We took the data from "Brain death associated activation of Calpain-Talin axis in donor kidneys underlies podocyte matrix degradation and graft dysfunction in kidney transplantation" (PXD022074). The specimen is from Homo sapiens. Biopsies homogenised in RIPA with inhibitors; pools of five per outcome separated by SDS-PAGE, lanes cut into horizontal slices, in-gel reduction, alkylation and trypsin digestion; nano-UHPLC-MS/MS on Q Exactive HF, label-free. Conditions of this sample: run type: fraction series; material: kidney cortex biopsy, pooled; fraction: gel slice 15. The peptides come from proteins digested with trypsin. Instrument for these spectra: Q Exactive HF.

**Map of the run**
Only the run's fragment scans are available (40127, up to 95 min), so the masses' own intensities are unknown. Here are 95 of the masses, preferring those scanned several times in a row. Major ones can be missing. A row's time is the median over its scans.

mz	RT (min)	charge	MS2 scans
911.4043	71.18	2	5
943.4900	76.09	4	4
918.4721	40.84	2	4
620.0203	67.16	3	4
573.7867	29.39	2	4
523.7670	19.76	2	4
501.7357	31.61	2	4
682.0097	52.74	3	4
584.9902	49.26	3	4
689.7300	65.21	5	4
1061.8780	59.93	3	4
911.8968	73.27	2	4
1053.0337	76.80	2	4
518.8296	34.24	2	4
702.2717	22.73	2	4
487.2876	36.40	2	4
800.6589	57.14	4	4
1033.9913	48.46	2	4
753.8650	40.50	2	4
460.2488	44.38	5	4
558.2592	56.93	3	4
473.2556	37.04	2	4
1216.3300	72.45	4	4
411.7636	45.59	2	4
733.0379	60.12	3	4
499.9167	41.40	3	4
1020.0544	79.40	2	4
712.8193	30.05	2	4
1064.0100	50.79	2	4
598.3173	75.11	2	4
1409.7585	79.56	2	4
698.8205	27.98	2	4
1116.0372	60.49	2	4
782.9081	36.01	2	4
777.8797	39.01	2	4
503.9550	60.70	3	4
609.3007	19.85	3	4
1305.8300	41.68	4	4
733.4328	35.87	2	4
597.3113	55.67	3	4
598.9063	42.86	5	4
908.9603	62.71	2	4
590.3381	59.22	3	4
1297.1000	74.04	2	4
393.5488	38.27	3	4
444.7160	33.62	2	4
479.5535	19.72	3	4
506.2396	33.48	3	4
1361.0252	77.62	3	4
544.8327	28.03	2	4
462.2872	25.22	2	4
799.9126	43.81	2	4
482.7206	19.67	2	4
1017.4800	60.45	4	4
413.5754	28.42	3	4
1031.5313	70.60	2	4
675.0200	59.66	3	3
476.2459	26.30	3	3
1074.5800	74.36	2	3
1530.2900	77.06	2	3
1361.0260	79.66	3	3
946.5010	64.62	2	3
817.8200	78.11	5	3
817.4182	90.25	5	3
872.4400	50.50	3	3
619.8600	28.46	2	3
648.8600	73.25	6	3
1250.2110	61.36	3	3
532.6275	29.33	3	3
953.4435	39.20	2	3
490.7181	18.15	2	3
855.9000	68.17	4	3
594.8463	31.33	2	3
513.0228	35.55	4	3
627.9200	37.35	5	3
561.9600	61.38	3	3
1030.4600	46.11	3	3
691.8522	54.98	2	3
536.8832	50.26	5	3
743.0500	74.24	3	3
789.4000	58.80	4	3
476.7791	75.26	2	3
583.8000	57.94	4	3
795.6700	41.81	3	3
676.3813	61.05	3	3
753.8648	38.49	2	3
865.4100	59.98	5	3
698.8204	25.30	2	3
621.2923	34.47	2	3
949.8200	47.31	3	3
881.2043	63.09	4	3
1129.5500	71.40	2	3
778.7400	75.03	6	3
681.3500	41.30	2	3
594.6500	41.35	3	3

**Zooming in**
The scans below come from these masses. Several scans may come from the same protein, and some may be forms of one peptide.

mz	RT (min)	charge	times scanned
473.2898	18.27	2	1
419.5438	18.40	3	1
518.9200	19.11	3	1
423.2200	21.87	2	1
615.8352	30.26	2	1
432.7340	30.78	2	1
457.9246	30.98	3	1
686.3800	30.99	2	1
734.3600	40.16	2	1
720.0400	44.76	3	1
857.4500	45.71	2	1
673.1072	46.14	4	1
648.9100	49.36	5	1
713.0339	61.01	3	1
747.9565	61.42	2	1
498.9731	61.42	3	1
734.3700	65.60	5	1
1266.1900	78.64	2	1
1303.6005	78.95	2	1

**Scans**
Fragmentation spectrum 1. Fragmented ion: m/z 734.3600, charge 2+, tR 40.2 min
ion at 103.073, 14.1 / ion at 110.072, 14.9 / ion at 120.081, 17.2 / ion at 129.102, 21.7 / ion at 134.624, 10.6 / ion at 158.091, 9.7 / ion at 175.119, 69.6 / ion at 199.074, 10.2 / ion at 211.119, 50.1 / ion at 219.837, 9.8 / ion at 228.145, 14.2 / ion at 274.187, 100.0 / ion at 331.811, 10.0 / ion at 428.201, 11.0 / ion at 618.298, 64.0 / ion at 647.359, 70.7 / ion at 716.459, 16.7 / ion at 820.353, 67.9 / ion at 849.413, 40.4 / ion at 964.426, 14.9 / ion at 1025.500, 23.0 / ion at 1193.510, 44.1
Identified fragments: imm. F = 120.081 | y1-NH3 = 158.091 | y1 = 175.119 | b2-NH3 = 211.119 | b2 = 228.145 | y2 = 274.187 | b5 = 618.298 | y5 = 647.359 | b7 = 820.353 | y7 = 849.413
Proposed peptide: ARFQDSDMLEVR as its M+1 isotope
ID confidence: very strong
Alternative assignments: none close

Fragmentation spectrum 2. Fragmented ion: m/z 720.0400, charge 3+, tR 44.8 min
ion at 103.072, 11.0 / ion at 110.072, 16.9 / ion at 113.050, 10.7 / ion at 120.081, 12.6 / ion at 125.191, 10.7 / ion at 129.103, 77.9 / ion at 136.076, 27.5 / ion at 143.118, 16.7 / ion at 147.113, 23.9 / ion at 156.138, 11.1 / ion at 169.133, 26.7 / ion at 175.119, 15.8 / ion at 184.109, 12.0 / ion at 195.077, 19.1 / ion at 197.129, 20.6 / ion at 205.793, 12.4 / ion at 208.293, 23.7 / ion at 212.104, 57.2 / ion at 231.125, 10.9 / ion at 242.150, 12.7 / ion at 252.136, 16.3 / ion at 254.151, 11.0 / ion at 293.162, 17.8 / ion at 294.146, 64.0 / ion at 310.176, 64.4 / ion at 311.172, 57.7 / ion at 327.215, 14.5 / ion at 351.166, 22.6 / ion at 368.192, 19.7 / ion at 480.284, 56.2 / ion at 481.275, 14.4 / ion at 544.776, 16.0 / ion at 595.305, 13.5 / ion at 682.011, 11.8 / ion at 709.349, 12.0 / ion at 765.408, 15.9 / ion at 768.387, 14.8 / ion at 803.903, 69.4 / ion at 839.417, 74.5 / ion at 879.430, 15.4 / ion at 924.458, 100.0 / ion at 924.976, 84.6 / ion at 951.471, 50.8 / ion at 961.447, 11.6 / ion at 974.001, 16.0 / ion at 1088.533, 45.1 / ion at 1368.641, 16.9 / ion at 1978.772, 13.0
Identified fragments: imm. H = 110.072 | imm. F = 120.081 | y1-H2O = 129.103 | imm. Y = 136.076 | y1 = 147.113 | PV-CO internal = 169.133 | a2 = 184.109 | b2-NH3 = 195.077 | PV internal = 197.129 | b2 = 212.104 | GIA internal = 242.150 | PVG internal = 254.151 | b3-H2O = 293.162 | b3-NH3 = 294.146 | y2 = 310.176 | b3 = 311.172 | b4-NH3 = 351.166 | b4 = 368.192 | y4 = 480.284 | b5 = 481.275 | y10^2+ = 544.776 | y5 = 595.305 | y7 = 765.408 | y14^2+ = 768.387 | y15^2+ = 803.903 | y16^2+ = 839.417 | y18^2+ = 924.458 | b19^2+ = 924.976 | y9 = 951.471 | y19^2+ = 974.001 | y10 = 1088.533
Proposed peptide: NPVGIAAGFDKHGEAVDGLYK
ID confidence: strong
Alternative assignments: none close

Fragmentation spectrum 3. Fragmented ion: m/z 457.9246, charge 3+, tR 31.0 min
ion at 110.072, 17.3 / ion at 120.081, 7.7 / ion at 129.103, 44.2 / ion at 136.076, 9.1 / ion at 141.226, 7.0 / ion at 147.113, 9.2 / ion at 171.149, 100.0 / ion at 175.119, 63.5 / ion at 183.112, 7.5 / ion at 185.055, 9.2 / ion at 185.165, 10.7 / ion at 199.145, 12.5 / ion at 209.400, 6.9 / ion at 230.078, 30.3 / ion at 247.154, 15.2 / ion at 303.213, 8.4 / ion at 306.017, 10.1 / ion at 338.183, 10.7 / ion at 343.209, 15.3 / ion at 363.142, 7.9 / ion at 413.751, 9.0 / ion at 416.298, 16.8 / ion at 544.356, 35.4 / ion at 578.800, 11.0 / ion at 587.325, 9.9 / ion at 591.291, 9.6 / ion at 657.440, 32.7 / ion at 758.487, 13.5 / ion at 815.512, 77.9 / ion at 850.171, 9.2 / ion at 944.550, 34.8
Identified fragments: a2 = 171.149 | y1 = 175.119 | b2 = 199.145 | DN internal = 230.078 | y2 = 303.213 | y3 = 416.298 | y4 = 544.356 | y10-NH3^2+ = 578.800 | y5 = 657.440 | y6 = 758.487 | y7 = 815.512 | y8 = 944.550
Proposed peptide: VVDNEGTLQLKR
ID confidence: very strong
Alternative assignments: none close

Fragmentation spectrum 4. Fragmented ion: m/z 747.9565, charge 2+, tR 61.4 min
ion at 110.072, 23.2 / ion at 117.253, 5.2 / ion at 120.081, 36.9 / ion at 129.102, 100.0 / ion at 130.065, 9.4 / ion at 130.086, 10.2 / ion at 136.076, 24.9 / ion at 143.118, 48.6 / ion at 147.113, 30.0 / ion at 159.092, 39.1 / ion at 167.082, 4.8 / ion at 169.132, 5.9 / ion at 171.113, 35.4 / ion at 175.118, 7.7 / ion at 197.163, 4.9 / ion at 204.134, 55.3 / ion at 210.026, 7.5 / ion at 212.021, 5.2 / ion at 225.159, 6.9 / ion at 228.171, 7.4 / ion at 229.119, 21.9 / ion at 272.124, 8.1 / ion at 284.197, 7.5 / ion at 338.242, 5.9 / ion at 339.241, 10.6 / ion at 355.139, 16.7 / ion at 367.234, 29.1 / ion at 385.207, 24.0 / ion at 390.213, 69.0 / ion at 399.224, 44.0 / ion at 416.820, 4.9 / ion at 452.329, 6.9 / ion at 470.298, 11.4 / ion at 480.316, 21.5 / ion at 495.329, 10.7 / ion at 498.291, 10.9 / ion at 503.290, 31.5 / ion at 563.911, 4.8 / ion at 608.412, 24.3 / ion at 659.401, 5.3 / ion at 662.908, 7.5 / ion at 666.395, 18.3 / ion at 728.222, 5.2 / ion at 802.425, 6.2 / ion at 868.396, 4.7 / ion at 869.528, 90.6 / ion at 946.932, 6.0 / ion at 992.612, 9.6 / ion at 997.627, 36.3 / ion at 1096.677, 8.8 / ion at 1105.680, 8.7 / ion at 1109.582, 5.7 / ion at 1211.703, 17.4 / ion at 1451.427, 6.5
Identified fragments: y1-H2O = 129.102 | y1-NH3 = 130.086 | a2 = 143.118 | y1 = 147.113 | imm. W = 159.092 | b2 = 171.113 | y2 = 204.134 | VK internal = 228.171 | ID internal = 229.119 | b3 = 284.197 | KPL internal = 339.241 | PLGV internal = 367.234 | y3 = 390.213 | b4 = 399.224 | a5 = 470.298 | PLGVI internal = 480.316 | b5 = 498.291 | y4 = 503.290 | y6 = 659.401 | y12^2+ = 662.908 | b13-NH3^2+ = 666.395 | y8 = 869.528 | b10 = 992.612 | y9 = 997.627 | y10 = 1096.677 | b11 = 1105.680 | y11 = 1211.703
Proposed peptide: GLIDVKPLGVIWGK
ID confidence: very strong
Alternative assignments: none close

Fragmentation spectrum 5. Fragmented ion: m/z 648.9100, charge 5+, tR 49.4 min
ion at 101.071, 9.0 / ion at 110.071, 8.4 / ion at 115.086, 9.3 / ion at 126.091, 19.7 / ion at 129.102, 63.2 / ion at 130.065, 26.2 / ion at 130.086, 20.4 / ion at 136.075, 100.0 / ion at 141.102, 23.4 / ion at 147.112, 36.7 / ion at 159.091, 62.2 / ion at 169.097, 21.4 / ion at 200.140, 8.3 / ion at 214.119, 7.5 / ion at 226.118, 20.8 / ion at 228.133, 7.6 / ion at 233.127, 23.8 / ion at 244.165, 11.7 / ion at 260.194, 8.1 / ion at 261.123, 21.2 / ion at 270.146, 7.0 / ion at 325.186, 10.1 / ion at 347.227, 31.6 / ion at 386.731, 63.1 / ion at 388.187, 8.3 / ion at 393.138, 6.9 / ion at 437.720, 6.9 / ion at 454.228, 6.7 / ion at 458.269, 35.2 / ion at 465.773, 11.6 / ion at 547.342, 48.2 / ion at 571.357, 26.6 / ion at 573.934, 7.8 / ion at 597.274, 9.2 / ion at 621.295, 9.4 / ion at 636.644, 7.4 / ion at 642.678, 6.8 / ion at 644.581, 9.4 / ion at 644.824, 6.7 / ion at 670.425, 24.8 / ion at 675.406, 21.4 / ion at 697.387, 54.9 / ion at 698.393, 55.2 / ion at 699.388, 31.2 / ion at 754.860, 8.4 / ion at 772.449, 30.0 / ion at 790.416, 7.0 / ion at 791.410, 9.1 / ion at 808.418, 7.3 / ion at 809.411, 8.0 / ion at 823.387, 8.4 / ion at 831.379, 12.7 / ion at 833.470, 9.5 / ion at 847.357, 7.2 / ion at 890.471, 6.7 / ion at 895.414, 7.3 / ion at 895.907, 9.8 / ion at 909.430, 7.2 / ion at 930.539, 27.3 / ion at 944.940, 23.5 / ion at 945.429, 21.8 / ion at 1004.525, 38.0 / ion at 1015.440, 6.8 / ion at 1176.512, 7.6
Identified fragments: imm. Q = 101.071 | imm. H = 110.071 | y1-H2O = 129.102 | y1-NH3 = 130.086 | imm. Y = 136.075 | a2 = 141.102 | y1 = 147.112 | imm. W = 159.091 | b2 = 169.097 | QV-CO internal = 200.140 | PQ internal = 226.118 | QV internal = 228.133 | PY-CO internal = 233.127 | y2 = 260.194 | PY internal = 261.123 | y3 = 347.227 | y7^2+ = 386.731 | y5 = 547.342 | b15^3+ = 597.274 | y6 = 675.406 | y7 = 772.449 | b14^2+ = 831.379 | b15^2+ = 895.414 | b16^2+ = 944.940 | b8 = 1015.440
Proposed peptide: APYYNYKDPAGHFHQVWYDN[Deamidated]PQSISLK as its M+1 isotope
ID confidence: weak
Alternative assignments: APYYNYKDPAGHFHQVWYDNPQSISLK as its M+2 isotope [very weak]; APYYNYKDPAGHFHQ[Deamidated]VWYDNPQSISLK as its M+1 isotope [very weak]

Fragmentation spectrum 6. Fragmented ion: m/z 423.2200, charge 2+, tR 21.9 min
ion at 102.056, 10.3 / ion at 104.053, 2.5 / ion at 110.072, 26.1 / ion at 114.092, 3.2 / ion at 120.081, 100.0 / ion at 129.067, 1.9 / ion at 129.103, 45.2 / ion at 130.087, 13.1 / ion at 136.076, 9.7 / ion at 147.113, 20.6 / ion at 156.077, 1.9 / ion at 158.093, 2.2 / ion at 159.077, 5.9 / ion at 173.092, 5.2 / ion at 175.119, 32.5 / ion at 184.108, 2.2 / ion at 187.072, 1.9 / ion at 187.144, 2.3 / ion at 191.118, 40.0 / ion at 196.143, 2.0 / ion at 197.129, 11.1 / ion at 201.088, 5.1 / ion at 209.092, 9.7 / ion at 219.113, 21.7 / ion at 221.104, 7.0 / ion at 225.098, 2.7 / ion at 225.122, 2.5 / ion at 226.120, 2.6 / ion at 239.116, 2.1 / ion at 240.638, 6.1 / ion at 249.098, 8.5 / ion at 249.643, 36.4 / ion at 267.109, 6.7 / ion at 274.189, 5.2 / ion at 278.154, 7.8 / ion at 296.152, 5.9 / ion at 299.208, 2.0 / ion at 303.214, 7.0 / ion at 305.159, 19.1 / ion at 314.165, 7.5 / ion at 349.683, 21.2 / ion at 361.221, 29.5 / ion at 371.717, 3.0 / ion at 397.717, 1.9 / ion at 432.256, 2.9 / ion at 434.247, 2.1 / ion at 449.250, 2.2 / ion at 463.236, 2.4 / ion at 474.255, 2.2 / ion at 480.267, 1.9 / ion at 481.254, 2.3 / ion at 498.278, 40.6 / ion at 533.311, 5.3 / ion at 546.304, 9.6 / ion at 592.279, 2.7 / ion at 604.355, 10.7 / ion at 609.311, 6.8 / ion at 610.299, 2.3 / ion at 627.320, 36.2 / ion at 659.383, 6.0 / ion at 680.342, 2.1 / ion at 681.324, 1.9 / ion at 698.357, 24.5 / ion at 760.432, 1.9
Identified fragments: imm. E = 102.056 | imm. H = 110.072 | imm. F = 120.081 | y1-NH3 = 158.093 | AE-CO internal = 173.092 | y1 = 175.119 | a2 = 191.118 | AE internal = 201.088 | b2 = 219.113 | HS internal = 225.098 | EH-CO internal = 239.116 | y4-H2O^2+ = 240.638 | EH-H2O internal = 249.098 | y4^2+ = 249.643 | EH internal = 267.109 | y2 = 274.189 | y5-H2O^2+ = 305.159 | y5^2+ = 314.165 | y6^2+ = 349.683 | y3 = 361.221 | y4-H2O = 480.267 | y4-NH3 = 481.254 | y4 = 498.278 | y5-H2O = 609.311 | y5-NH3 = 610.299 | y5 = 627.320 | y6-H2O = 680.342 | y6 = 698.357
Proposed peptide: FAEHSVR
ID confidence: strong
Alternative assignments: none close

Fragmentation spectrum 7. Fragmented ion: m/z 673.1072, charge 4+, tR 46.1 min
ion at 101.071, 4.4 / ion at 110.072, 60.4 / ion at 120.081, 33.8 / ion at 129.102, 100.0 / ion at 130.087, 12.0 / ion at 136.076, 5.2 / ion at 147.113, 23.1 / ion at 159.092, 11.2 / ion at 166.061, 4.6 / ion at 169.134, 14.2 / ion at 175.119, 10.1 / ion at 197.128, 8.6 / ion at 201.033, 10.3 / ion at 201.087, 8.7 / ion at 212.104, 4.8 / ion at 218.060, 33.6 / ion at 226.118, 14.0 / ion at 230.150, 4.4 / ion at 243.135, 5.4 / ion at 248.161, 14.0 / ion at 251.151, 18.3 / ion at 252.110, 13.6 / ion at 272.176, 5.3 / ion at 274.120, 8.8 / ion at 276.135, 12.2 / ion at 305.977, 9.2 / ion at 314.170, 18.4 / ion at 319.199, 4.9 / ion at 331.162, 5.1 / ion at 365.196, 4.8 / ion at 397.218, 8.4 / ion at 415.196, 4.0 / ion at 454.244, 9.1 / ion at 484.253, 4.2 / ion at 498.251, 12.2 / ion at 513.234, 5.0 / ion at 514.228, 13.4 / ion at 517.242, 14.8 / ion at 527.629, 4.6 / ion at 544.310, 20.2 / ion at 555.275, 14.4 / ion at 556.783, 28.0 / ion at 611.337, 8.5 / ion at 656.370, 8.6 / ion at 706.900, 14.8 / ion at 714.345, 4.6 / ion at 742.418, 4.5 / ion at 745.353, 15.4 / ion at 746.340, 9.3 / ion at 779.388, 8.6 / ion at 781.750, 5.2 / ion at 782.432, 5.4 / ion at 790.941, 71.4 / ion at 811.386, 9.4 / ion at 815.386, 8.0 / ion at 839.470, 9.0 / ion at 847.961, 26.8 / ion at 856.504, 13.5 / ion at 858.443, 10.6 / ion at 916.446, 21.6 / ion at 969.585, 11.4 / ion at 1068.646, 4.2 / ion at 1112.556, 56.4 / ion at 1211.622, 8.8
Identified fragments: imm. Q = 101.071 | imm. H = 110.072 | y1-H2O = 129.102 | y1-NH3 = 130.087 | y1 = 147.113 | imm. W = 159.092 | VP-CO internal = 169.134 | VP internal = 197.128 | NP internal = 212.104 | PQ internal = 226.118 | y2-H2O = 230.150 | y2 = 248.161 | IH internal = 251.151 | HN internal = 252.110 | y3 = 319.199 | b3 = 331.162 | IHN internal = 365.196 | WID internal = 415.196 | b8^2+ = 498.251 | PATNE internal = 513.234 | b4 = 517.242 | y15^3+ = 527.629 | y5 = 544.310 | b9^2+ = 555.275 | y17^3+ = 611.337 | y12^2+ = 656.370 | y13^2+ = 706.900 | y14^2+ = 742.418 | b6 = 745.353 | y15-NH3^2+ = 782.432 | y15^2+ = 790.941 | b14^2+ = 811.386 | y8-NH3 = 839.470 | y16^2+ = 847.961 | y8 = 856.504 | b7 = 858.443 | y9 = 969.585 | y10 = 1068.646
Proposed peptide: SDKWIDIHNPATNEVIGRVPQATK
ID confidence: very strong
Alternative assignments: none close

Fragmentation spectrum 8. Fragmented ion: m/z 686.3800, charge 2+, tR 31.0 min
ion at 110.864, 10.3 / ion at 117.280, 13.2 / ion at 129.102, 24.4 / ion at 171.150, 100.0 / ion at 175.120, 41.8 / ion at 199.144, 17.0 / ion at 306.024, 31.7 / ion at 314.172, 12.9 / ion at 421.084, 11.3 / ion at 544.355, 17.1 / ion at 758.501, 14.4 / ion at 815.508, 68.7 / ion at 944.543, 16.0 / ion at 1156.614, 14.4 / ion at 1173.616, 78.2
The same neutral mass as scan 3, at another charge and at about the same time. The peaks in common include scan 3's b2, y1, y4, y6, y7 and y8.
Identified fragments: a2 = 171.150 | y1 = 175.120 | b2 = 199.144 | b3 = 314.172 | y4 = 544.355 | y6 = 758.501 | y7 = 815.508 | y8 = 944.543 | y10-NH3 = 1156.614 | y10 = 1173.616
Proposed peptide: VVDNEGTLQLKR
ID confidence: strong
Alternative assignments: none close

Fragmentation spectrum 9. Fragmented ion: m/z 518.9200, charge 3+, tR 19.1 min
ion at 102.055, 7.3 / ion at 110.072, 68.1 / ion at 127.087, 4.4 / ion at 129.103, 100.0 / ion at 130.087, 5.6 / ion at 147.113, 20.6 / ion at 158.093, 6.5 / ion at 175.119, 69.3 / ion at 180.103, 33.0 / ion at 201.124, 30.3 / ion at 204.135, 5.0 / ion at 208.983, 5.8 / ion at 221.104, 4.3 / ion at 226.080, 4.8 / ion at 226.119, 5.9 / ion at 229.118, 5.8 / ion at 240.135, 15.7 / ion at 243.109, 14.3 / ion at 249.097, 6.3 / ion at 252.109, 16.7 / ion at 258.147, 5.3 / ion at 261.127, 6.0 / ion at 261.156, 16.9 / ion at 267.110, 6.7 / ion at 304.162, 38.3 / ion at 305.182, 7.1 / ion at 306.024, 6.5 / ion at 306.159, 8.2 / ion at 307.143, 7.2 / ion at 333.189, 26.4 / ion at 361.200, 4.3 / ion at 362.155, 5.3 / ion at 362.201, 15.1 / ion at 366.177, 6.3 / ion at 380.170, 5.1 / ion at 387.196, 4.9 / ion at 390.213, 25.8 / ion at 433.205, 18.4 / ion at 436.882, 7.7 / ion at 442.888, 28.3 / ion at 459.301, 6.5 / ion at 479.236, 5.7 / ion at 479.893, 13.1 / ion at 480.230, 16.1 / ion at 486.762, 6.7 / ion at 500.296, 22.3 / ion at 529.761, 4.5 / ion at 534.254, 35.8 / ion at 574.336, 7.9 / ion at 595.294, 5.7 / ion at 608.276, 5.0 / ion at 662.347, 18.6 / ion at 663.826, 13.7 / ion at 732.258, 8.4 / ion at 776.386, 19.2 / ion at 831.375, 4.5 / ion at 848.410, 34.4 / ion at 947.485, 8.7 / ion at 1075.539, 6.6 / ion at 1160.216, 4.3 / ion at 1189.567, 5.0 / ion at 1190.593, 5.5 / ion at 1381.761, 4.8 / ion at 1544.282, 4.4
Identified fragments: imm. E = 102.055 | imm. H = 110.072 | y1-NH3 = 158.093 | y1 = 175.119 | a2 = 201.124 | b2 = 229.118 | EK-H2O internal = 240.135 | NQ internal = 243.109 | EH-H2O internal = 249.097 | HN internal = 252.109 | EK internal = 258.147 | EH internal = 267.110 | y2 = 304.162 | b3 = 366.177 | HNQ internal = 380.170 | y6-H2O^2+ = 387.196 | y3 = 433.205 | y11^3+ = 442.888 | HNQV internal = 479.236 | y9-NH3^2+ = 529.761 | y4 = 534.254 | y10^2+ = 595.294 | b5 = 608.276 | y5 = 662.347 | y11^2+ = 663.826 | y7-NH3 = 831.375 | y7 = 848.410 | y8 = 947.485 | y9 = 1075.539 | y10 = 1189.567
Proposed peptide: VEHNQVGEKTEER
ID confidence: very strong
Alternative assignments: none close

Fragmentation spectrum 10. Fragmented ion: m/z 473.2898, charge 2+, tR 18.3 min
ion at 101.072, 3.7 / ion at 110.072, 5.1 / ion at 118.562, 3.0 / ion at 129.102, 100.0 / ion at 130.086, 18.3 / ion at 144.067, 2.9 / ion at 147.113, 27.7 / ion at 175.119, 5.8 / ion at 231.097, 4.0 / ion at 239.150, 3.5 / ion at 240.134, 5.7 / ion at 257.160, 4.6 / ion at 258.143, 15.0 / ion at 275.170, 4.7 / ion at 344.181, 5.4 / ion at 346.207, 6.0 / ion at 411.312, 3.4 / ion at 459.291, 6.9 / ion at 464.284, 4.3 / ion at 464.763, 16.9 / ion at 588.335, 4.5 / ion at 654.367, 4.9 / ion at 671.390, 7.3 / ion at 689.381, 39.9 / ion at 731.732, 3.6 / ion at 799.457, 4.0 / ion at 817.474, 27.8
Identified fragments: imm. Q = 101.072 | y1-H2O = 129.102 | y1-NH3 = 130.086 | y1 = 147.113 | TE internal = 231.097 | y2-H2O = 257.160 | y2-NH3 = 258.143 | y2 = 275.170 | TEL internal = 344.181 | y3 = 346.207 | y4 = 459.291 | parent-H2O^2+ = 464.284 | y5 = 588.335 | y6 = 689.381 | b7 = 799.457 | y7 = 817.474
Proposed peptide: KKTELAQK
ID confidence: very strong
Alternative assignments: none close

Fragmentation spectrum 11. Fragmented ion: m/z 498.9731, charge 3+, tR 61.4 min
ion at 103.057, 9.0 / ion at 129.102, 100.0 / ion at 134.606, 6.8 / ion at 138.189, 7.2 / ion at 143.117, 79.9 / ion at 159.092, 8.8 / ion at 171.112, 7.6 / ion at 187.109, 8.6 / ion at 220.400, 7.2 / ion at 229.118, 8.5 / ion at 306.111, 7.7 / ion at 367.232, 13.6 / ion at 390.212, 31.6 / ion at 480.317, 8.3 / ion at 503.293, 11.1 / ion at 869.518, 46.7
The same neutral mass as scan 4, at another charge and at about the same time. Shared peaks include that scan's b2, y3, y4 and y8.
Identified fragments: y1-H2O = 129.102 | a2 = 143.117 | imm. W = 159.092 | b2 = 171.112 | y2-NH3 = 187.109 | ID internal = 229.118 | PLGV internal = 367.232 | y3 = 390.212 | PLGVI internal = 480.317 | y4 = 503.293 | y8 = 869.518
Proposed peptide: GLIDVKPLGVIWGK
ID confidence: strong
Alternative assignments: none close

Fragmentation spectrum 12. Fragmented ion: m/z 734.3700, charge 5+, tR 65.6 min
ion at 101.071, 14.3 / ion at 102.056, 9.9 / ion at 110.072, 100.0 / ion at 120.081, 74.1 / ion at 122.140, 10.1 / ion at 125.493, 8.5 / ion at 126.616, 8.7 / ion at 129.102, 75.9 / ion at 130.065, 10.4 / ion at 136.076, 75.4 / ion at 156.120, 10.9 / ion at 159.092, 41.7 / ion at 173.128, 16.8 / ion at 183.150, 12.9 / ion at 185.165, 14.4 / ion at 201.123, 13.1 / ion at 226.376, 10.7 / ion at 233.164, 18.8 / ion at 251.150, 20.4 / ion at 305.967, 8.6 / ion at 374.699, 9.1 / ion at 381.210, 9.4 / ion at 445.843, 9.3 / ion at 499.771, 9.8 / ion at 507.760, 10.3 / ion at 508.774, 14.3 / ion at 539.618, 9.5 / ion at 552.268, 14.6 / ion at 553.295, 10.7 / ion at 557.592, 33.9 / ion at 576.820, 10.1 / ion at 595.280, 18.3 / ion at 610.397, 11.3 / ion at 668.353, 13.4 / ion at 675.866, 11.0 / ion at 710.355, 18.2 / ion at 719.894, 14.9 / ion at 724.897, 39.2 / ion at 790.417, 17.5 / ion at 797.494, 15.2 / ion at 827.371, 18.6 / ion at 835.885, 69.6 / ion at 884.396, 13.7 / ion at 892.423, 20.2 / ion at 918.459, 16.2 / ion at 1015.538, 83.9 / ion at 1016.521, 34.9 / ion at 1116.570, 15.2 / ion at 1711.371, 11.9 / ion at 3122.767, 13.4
Identified fragments: imm. Q = 101.071 | imm. E = 102.056 | imm. H = 110.072 | imm. Y = 136.076 | imm. W = 159.092 | y2-H2O = 201.123 | b2 = 251.150 | PSLTPG internal = 553.295 | b13^3+ = 557.592 | b14^3+ = 595.280 | y7 = 790.417 | b13-NH3^2+ = 827.371 | b13^2+ = 835.885 | b14^2+ = 892.423 | y10 = 1015.538 | y11 = 1116.570
Proposed peptide: HLDLKEDYNQWNNLIEGIGPSLTPGAPHHLSSL as its M+2 isotope
ID confidence: weak
Alternative assignments: none close

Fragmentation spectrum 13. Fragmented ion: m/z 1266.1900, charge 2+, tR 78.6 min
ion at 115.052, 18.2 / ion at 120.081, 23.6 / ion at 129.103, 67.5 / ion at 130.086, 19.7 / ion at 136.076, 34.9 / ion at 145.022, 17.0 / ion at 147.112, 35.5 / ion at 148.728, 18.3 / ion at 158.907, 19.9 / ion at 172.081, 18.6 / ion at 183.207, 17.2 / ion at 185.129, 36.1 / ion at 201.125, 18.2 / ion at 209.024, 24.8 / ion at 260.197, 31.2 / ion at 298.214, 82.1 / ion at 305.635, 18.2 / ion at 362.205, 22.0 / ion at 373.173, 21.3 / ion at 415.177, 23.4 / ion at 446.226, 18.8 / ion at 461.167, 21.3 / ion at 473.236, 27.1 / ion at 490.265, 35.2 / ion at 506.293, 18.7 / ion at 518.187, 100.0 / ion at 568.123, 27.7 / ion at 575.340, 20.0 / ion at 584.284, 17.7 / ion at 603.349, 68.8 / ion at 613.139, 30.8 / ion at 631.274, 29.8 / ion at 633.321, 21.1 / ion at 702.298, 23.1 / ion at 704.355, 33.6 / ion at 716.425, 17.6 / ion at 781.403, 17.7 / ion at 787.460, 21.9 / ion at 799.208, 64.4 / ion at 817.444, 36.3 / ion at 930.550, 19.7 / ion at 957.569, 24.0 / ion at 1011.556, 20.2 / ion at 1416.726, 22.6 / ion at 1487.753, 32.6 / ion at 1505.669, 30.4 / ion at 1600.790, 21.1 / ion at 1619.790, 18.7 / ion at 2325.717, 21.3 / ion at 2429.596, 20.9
Identified fragments: imm. F = 120.081 | y1-H2O = 129.103 | y1-NH3 = 130.086 | y1 = 147.112 | b2 = 185.129 | b3 = 298.214 | y3 = 362.205 | LSGD internal = 373.173 | y4-NH3 = 473.236 | y4 = 490.265 | y5 = 603.349 | y6 = 716.425 | y7 = 787.460 | b8 = 817.444 | y9 = 957.569 | y13 = 1416.726 | y14 = 1487.753
Proposed peptide: IAILSGDFLLANAC[Carbamidomethyl]NGLALLQNTK as its M+1 isotope
ID confidence: very strong
Alternative assignments: none close

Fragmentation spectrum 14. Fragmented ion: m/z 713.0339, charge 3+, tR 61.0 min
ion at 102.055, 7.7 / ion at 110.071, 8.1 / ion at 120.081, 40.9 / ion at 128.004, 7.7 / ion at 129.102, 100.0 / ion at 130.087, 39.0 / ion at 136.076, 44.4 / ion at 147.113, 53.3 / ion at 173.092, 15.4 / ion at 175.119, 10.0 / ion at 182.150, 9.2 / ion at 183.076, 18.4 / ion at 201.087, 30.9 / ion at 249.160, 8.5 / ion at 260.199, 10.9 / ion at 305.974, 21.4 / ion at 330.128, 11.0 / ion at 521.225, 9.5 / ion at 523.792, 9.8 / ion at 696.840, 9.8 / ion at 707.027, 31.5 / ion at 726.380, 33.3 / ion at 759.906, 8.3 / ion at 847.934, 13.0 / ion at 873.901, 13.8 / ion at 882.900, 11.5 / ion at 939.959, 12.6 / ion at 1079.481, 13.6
Identified fragments: a1 = 102.055 | y1-H2O = 129.102 | y1-NH3 = 130.087 | imm. Y = 136.076 | y1 = 147.113 | a2 = 173.092 | b2-H2O = 183.076 | b2 = 201.087 | y2 = 260.199 | b3 = 330.128 | y8^2+ = 523.792 | parent-H2O^3+ = 707.027 | y11^2+ = 726.380 | y13^2+ = 847.934 | b14-H2O^2+ = 873.901 | b14^2+ = 882.900
Proposed peptide: EAELDKYLEC[Carbamidomethyl]RVEEIIK
ID confidence: very strong
Alternative assignments: none close

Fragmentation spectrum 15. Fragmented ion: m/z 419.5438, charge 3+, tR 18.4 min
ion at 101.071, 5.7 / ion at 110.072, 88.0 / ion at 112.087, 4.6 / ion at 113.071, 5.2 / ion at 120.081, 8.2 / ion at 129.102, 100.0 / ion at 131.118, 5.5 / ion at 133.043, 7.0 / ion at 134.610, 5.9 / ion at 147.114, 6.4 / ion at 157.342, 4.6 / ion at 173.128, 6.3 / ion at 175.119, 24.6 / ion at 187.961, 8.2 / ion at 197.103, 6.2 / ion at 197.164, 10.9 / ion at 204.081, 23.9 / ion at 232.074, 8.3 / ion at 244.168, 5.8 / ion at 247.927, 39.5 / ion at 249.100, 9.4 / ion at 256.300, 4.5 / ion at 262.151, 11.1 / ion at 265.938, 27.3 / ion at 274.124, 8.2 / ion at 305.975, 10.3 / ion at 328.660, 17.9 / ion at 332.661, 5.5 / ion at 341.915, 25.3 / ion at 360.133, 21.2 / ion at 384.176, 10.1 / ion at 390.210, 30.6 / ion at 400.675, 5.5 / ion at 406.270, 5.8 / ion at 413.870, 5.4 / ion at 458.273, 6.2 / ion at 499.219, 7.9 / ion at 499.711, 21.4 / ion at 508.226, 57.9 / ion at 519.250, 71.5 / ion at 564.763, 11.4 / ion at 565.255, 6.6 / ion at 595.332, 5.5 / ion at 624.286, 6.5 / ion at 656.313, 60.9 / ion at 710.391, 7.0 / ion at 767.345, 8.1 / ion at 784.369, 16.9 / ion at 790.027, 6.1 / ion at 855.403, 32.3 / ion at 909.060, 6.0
Identified fragments: imm. Q = 101.071 | imm. H = 110.072 | imm. R-NH3 = 112.087 | imm. C(cam) = 133.043 | y1 = 175.119 | C[Carbamidomethyl]A-CO internal = 204.081 | C[Carbamidomethyl]A internal = 232.074 | y2 = 262.151 | IC[Carbamidomethyl] internal = 274.124 | y5^2+ = 328.660 | C[Carbamidomethyl]AQ internal = 360.133 | y6-NH3^2+ = 384.176 | y3 = 390.210 | parent-NH3^3+ = 413.870 | y8-H2O^2+ = 499.219 | y8-NH3^2+ = 499.711 | y8^2+ = 508.226 | y4 = 519.250 | y9^2+ = 564.763 | y5 = 656.313 | y6-NH3 = 767.345 | y6 = 784.369 | y7 = 855.403
Proposed peptide: KIC[Carbamidomethyl]AQHEQSR
ID confidence: very strong
Alternative assignments: none close

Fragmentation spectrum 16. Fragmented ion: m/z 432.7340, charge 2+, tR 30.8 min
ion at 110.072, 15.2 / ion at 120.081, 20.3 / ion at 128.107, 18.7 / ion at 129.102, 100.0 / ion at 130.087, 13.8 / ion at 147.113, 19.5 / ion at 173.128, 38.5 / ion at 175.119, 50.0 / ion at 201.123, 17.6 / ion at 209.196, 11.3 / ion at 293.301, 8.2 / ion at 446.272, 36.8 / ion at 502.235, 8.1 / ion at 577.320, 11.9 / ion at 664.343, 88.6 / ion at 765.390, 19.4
Identified fragments: a2 = 173.128 | y1 = 175.119 | b2 = 201.123 | y4 = 446.272 | y5 = 577.320 | y6 = 664.343 | y7 = 765.390
Proposed peptide: VTSMSLAR
ID confidence: very strong
Alternative assignments: none close

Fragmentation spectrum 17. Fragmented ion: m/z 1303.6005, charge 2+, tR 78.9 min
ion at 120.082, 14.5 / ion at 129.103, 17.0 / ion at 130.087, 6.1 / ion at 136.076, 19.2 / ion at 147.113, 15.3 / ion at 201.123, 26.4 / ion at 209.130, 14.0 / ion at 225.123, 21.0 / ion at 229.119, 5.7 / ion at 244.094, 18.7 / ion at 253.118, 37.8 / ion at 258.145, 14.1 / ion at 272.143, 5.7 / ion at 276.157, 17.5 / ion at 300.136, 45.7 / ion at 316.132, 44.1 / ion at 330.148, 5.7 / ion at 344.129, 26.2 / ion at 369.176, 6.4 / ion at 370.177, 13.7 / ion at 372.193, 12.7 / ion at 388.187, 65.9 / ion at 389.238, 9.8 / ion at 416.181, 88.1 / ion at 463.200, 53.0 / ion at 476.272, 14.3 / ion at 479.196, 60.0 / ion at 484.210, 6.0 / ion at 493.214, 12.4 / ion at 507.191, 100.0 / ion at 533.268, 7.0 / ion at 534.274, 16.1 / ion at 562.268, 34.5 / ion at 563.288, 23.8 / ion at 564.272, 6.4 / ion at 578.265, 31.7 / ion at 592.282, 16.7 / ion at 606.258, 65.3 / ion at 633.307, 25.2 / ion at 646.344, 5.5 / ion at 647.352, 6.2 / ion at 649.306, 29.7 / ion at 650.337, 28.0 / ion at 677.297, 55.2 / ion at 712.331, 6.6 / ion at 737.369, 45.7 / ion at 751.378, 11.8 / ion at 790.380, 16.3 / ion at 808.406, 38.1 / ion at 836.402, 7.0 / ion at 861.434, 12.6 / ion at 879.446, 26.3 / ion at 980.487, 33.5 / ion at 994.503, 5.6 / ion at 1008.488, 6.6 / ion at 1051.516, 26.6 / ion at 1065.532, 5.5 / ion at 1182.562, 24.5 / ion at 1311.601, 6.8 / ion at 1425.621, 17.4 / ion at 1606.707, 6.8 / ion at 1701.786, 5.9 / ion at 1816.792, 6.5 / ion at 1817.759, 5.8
Identified fragments: imm. F = 120.082 | y1-H2O = 129.103 | y1-NH3 = 130.087 | imm. Y = 136.076 | y1 = 147.113 | y2-H2O = 258.145 | a2 = 272.143 | y2 = 276.157 | b2 = 300.136 | y3 = 389.238 | b3 = 463.200 | y4 = 476.272 | a4 = 534.274 | b4 = 562.268 | b5 = 633.307 | y6 = 650.337 | y7 = 737.369 | y8 = 808.406 | y9 = 879.446 | a8 = 980.487 | b8 = 1008.488
Proposed peptide: [Delta:H(2)C(2)]-LC[Carbamidomethyl]YVALDFEQEMAMAASSSSLEK
ID confidence: strong
Alternative assignments: none close

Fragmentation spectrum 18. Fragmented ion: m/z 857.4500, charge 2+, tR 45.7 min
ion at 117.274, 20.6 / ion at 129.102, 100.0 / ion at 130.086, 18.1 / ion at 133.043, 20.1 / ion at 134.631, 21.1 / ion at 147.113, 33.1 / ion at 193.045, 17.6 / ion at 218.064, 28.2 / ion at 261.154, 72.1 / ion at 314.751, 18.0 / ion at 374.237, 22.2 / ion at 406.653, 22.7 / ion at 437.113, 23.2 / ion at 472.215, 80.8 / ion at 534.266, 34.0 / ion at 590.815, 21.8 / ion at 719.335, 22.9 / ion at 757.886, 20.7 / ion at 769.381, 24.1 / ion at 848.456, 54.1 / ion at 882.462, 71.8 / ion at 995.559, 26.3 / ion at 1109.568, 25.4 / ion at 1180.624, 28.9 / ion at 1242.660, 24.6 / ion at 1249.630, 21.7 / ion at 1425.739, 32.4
Identified fragments: y1-H2O = 129.102 | y1-NH3 = 130.086 | imm. C(cam) = 133.043 | y1 = 147.113 | y2 = 261.154 | y3 = 374.237 | b4 = 472.215 | y4 = 534.266 | b11^2+ = 590.815 | b7 = 769.381 | b8 = 882.462 | b11 = 1180.624
Proposed peptide: EARDPSLLINAC[Carbamidomethyl]LNK
ID confidence: very strong
Alternative assignments: none close

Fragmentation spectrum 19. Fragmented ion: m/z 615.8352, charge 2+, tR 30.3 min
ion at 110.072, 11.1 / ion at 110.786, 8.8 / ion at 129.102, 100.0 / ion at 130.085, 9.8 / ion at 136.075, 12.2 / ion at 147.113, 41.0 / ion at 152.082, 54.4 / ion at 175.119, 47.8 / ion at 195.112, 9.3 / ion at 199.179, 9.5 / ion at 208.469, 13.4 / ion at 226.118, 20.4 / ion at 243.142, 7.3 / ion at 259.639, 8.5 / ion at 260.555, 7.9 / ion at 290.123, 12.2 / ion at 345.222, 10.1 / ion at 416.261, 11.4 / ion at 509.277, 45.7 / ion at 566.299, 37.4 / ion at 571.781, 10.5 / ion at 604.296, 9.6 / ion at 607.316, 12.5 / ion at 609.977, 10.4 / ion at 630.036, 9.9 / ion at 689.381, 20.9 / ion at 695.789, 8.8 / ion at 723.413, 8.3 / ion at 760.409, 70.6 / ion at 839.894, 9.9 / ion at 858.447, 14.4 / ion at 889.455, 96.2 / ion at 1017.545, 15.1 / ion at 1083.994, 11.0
Identified fragments: y1 = 175.119 | y3 = 345.222 | y4 = 416.261 | y9^2+ = 509.277 | y10^2+ = 566.299 | parent-NH3^2+ = 607.316 | y6 = 689.381 | y7 = 760.409 | y8 = 889.455 | y9 = 1017.545
Proposed peptide: VNKEAC[Carbamidomethyl]LAGLR
ID confidence: very strong
Alternative assignments: none close

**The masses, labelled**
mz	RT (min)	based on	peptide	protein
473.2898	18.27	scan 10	KKTELAQK	IST1
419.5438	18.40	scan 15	KIC[Carbamidomethyl]AQHEQSR	PAFAH2
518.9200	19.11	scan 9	VEHNQVGEKTEER	a variant or close relative of TMPO
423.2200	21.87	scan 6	FAEHSVR	ECSIT
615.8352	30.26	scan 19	VNKEAC[Carbamidomethyl]LAGLR	PGGT1B
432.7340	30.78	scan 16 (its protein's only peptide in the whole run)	VTSMSLAR	PLBD2 (rests on one peptide)
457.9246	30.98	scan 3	VVDNEGTLQLKR	WDR13
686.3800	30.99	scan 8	VVDNEGTLQLKR	WDR13
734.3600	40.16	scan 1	ARFQDSDMLEVR as its M+1 isotope	DHODH
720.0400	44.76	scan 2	NPVGIAAGFDKHGEAVDGLYK	DHODH
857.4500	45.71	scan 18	EARDPSLLINAC[Carbamidomethyl]LNK	WDR13
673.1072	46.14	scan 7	SDKWIDIHNPATNEVIGRVPQATK	ALDH6A1
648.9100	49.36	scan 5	APYYNYKDPAGHFHQVWYDN[Deamidated]PQSISLK as its M+1 isotope (uncertain)	CTBS
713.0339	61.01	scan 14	EAELDKYLEC[Carbamidomethyl]RVEEIIK	PPM1A
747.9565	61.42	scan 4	GLIDVKPLGVIWGK	UBLCP1
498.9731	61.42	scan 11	GLIDVKPLGVIWGK	UBLCP1
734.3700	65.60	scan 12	HLDLKEDYNQWNNLIEGIGPSLTPGAPHHLSSL as its M+2 isotope (uncertain)	PAFAH2, if the peptide is right
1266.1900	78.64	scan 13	IAILSGDFLLANAC[Carbamidomethyl]NGLALLQNTK as its M+1 isotope	PDSS2
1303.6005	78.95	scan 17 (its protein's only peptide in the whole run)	[Delta:H(2)C(2)]-LC[Carbamidomethyl]YVALDFEQEMAMAASSSSLEK	POTEI (rests on one peptide)

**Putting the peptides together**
- Scans 1 and 2: 2 peptides of Dihydroorotate dehydrogenase (quinone), mitochondrial (DHODH, Q02127). These scans cover residues 70-81 and 89-109 of its 395 residues.
- Scans 3, 8 and 18: 2 peptides of WD repeat-containing protein 13 (WDR13, Q9H1Z4). These scans cover residues 366-380 and 386-397 of its 485 residues.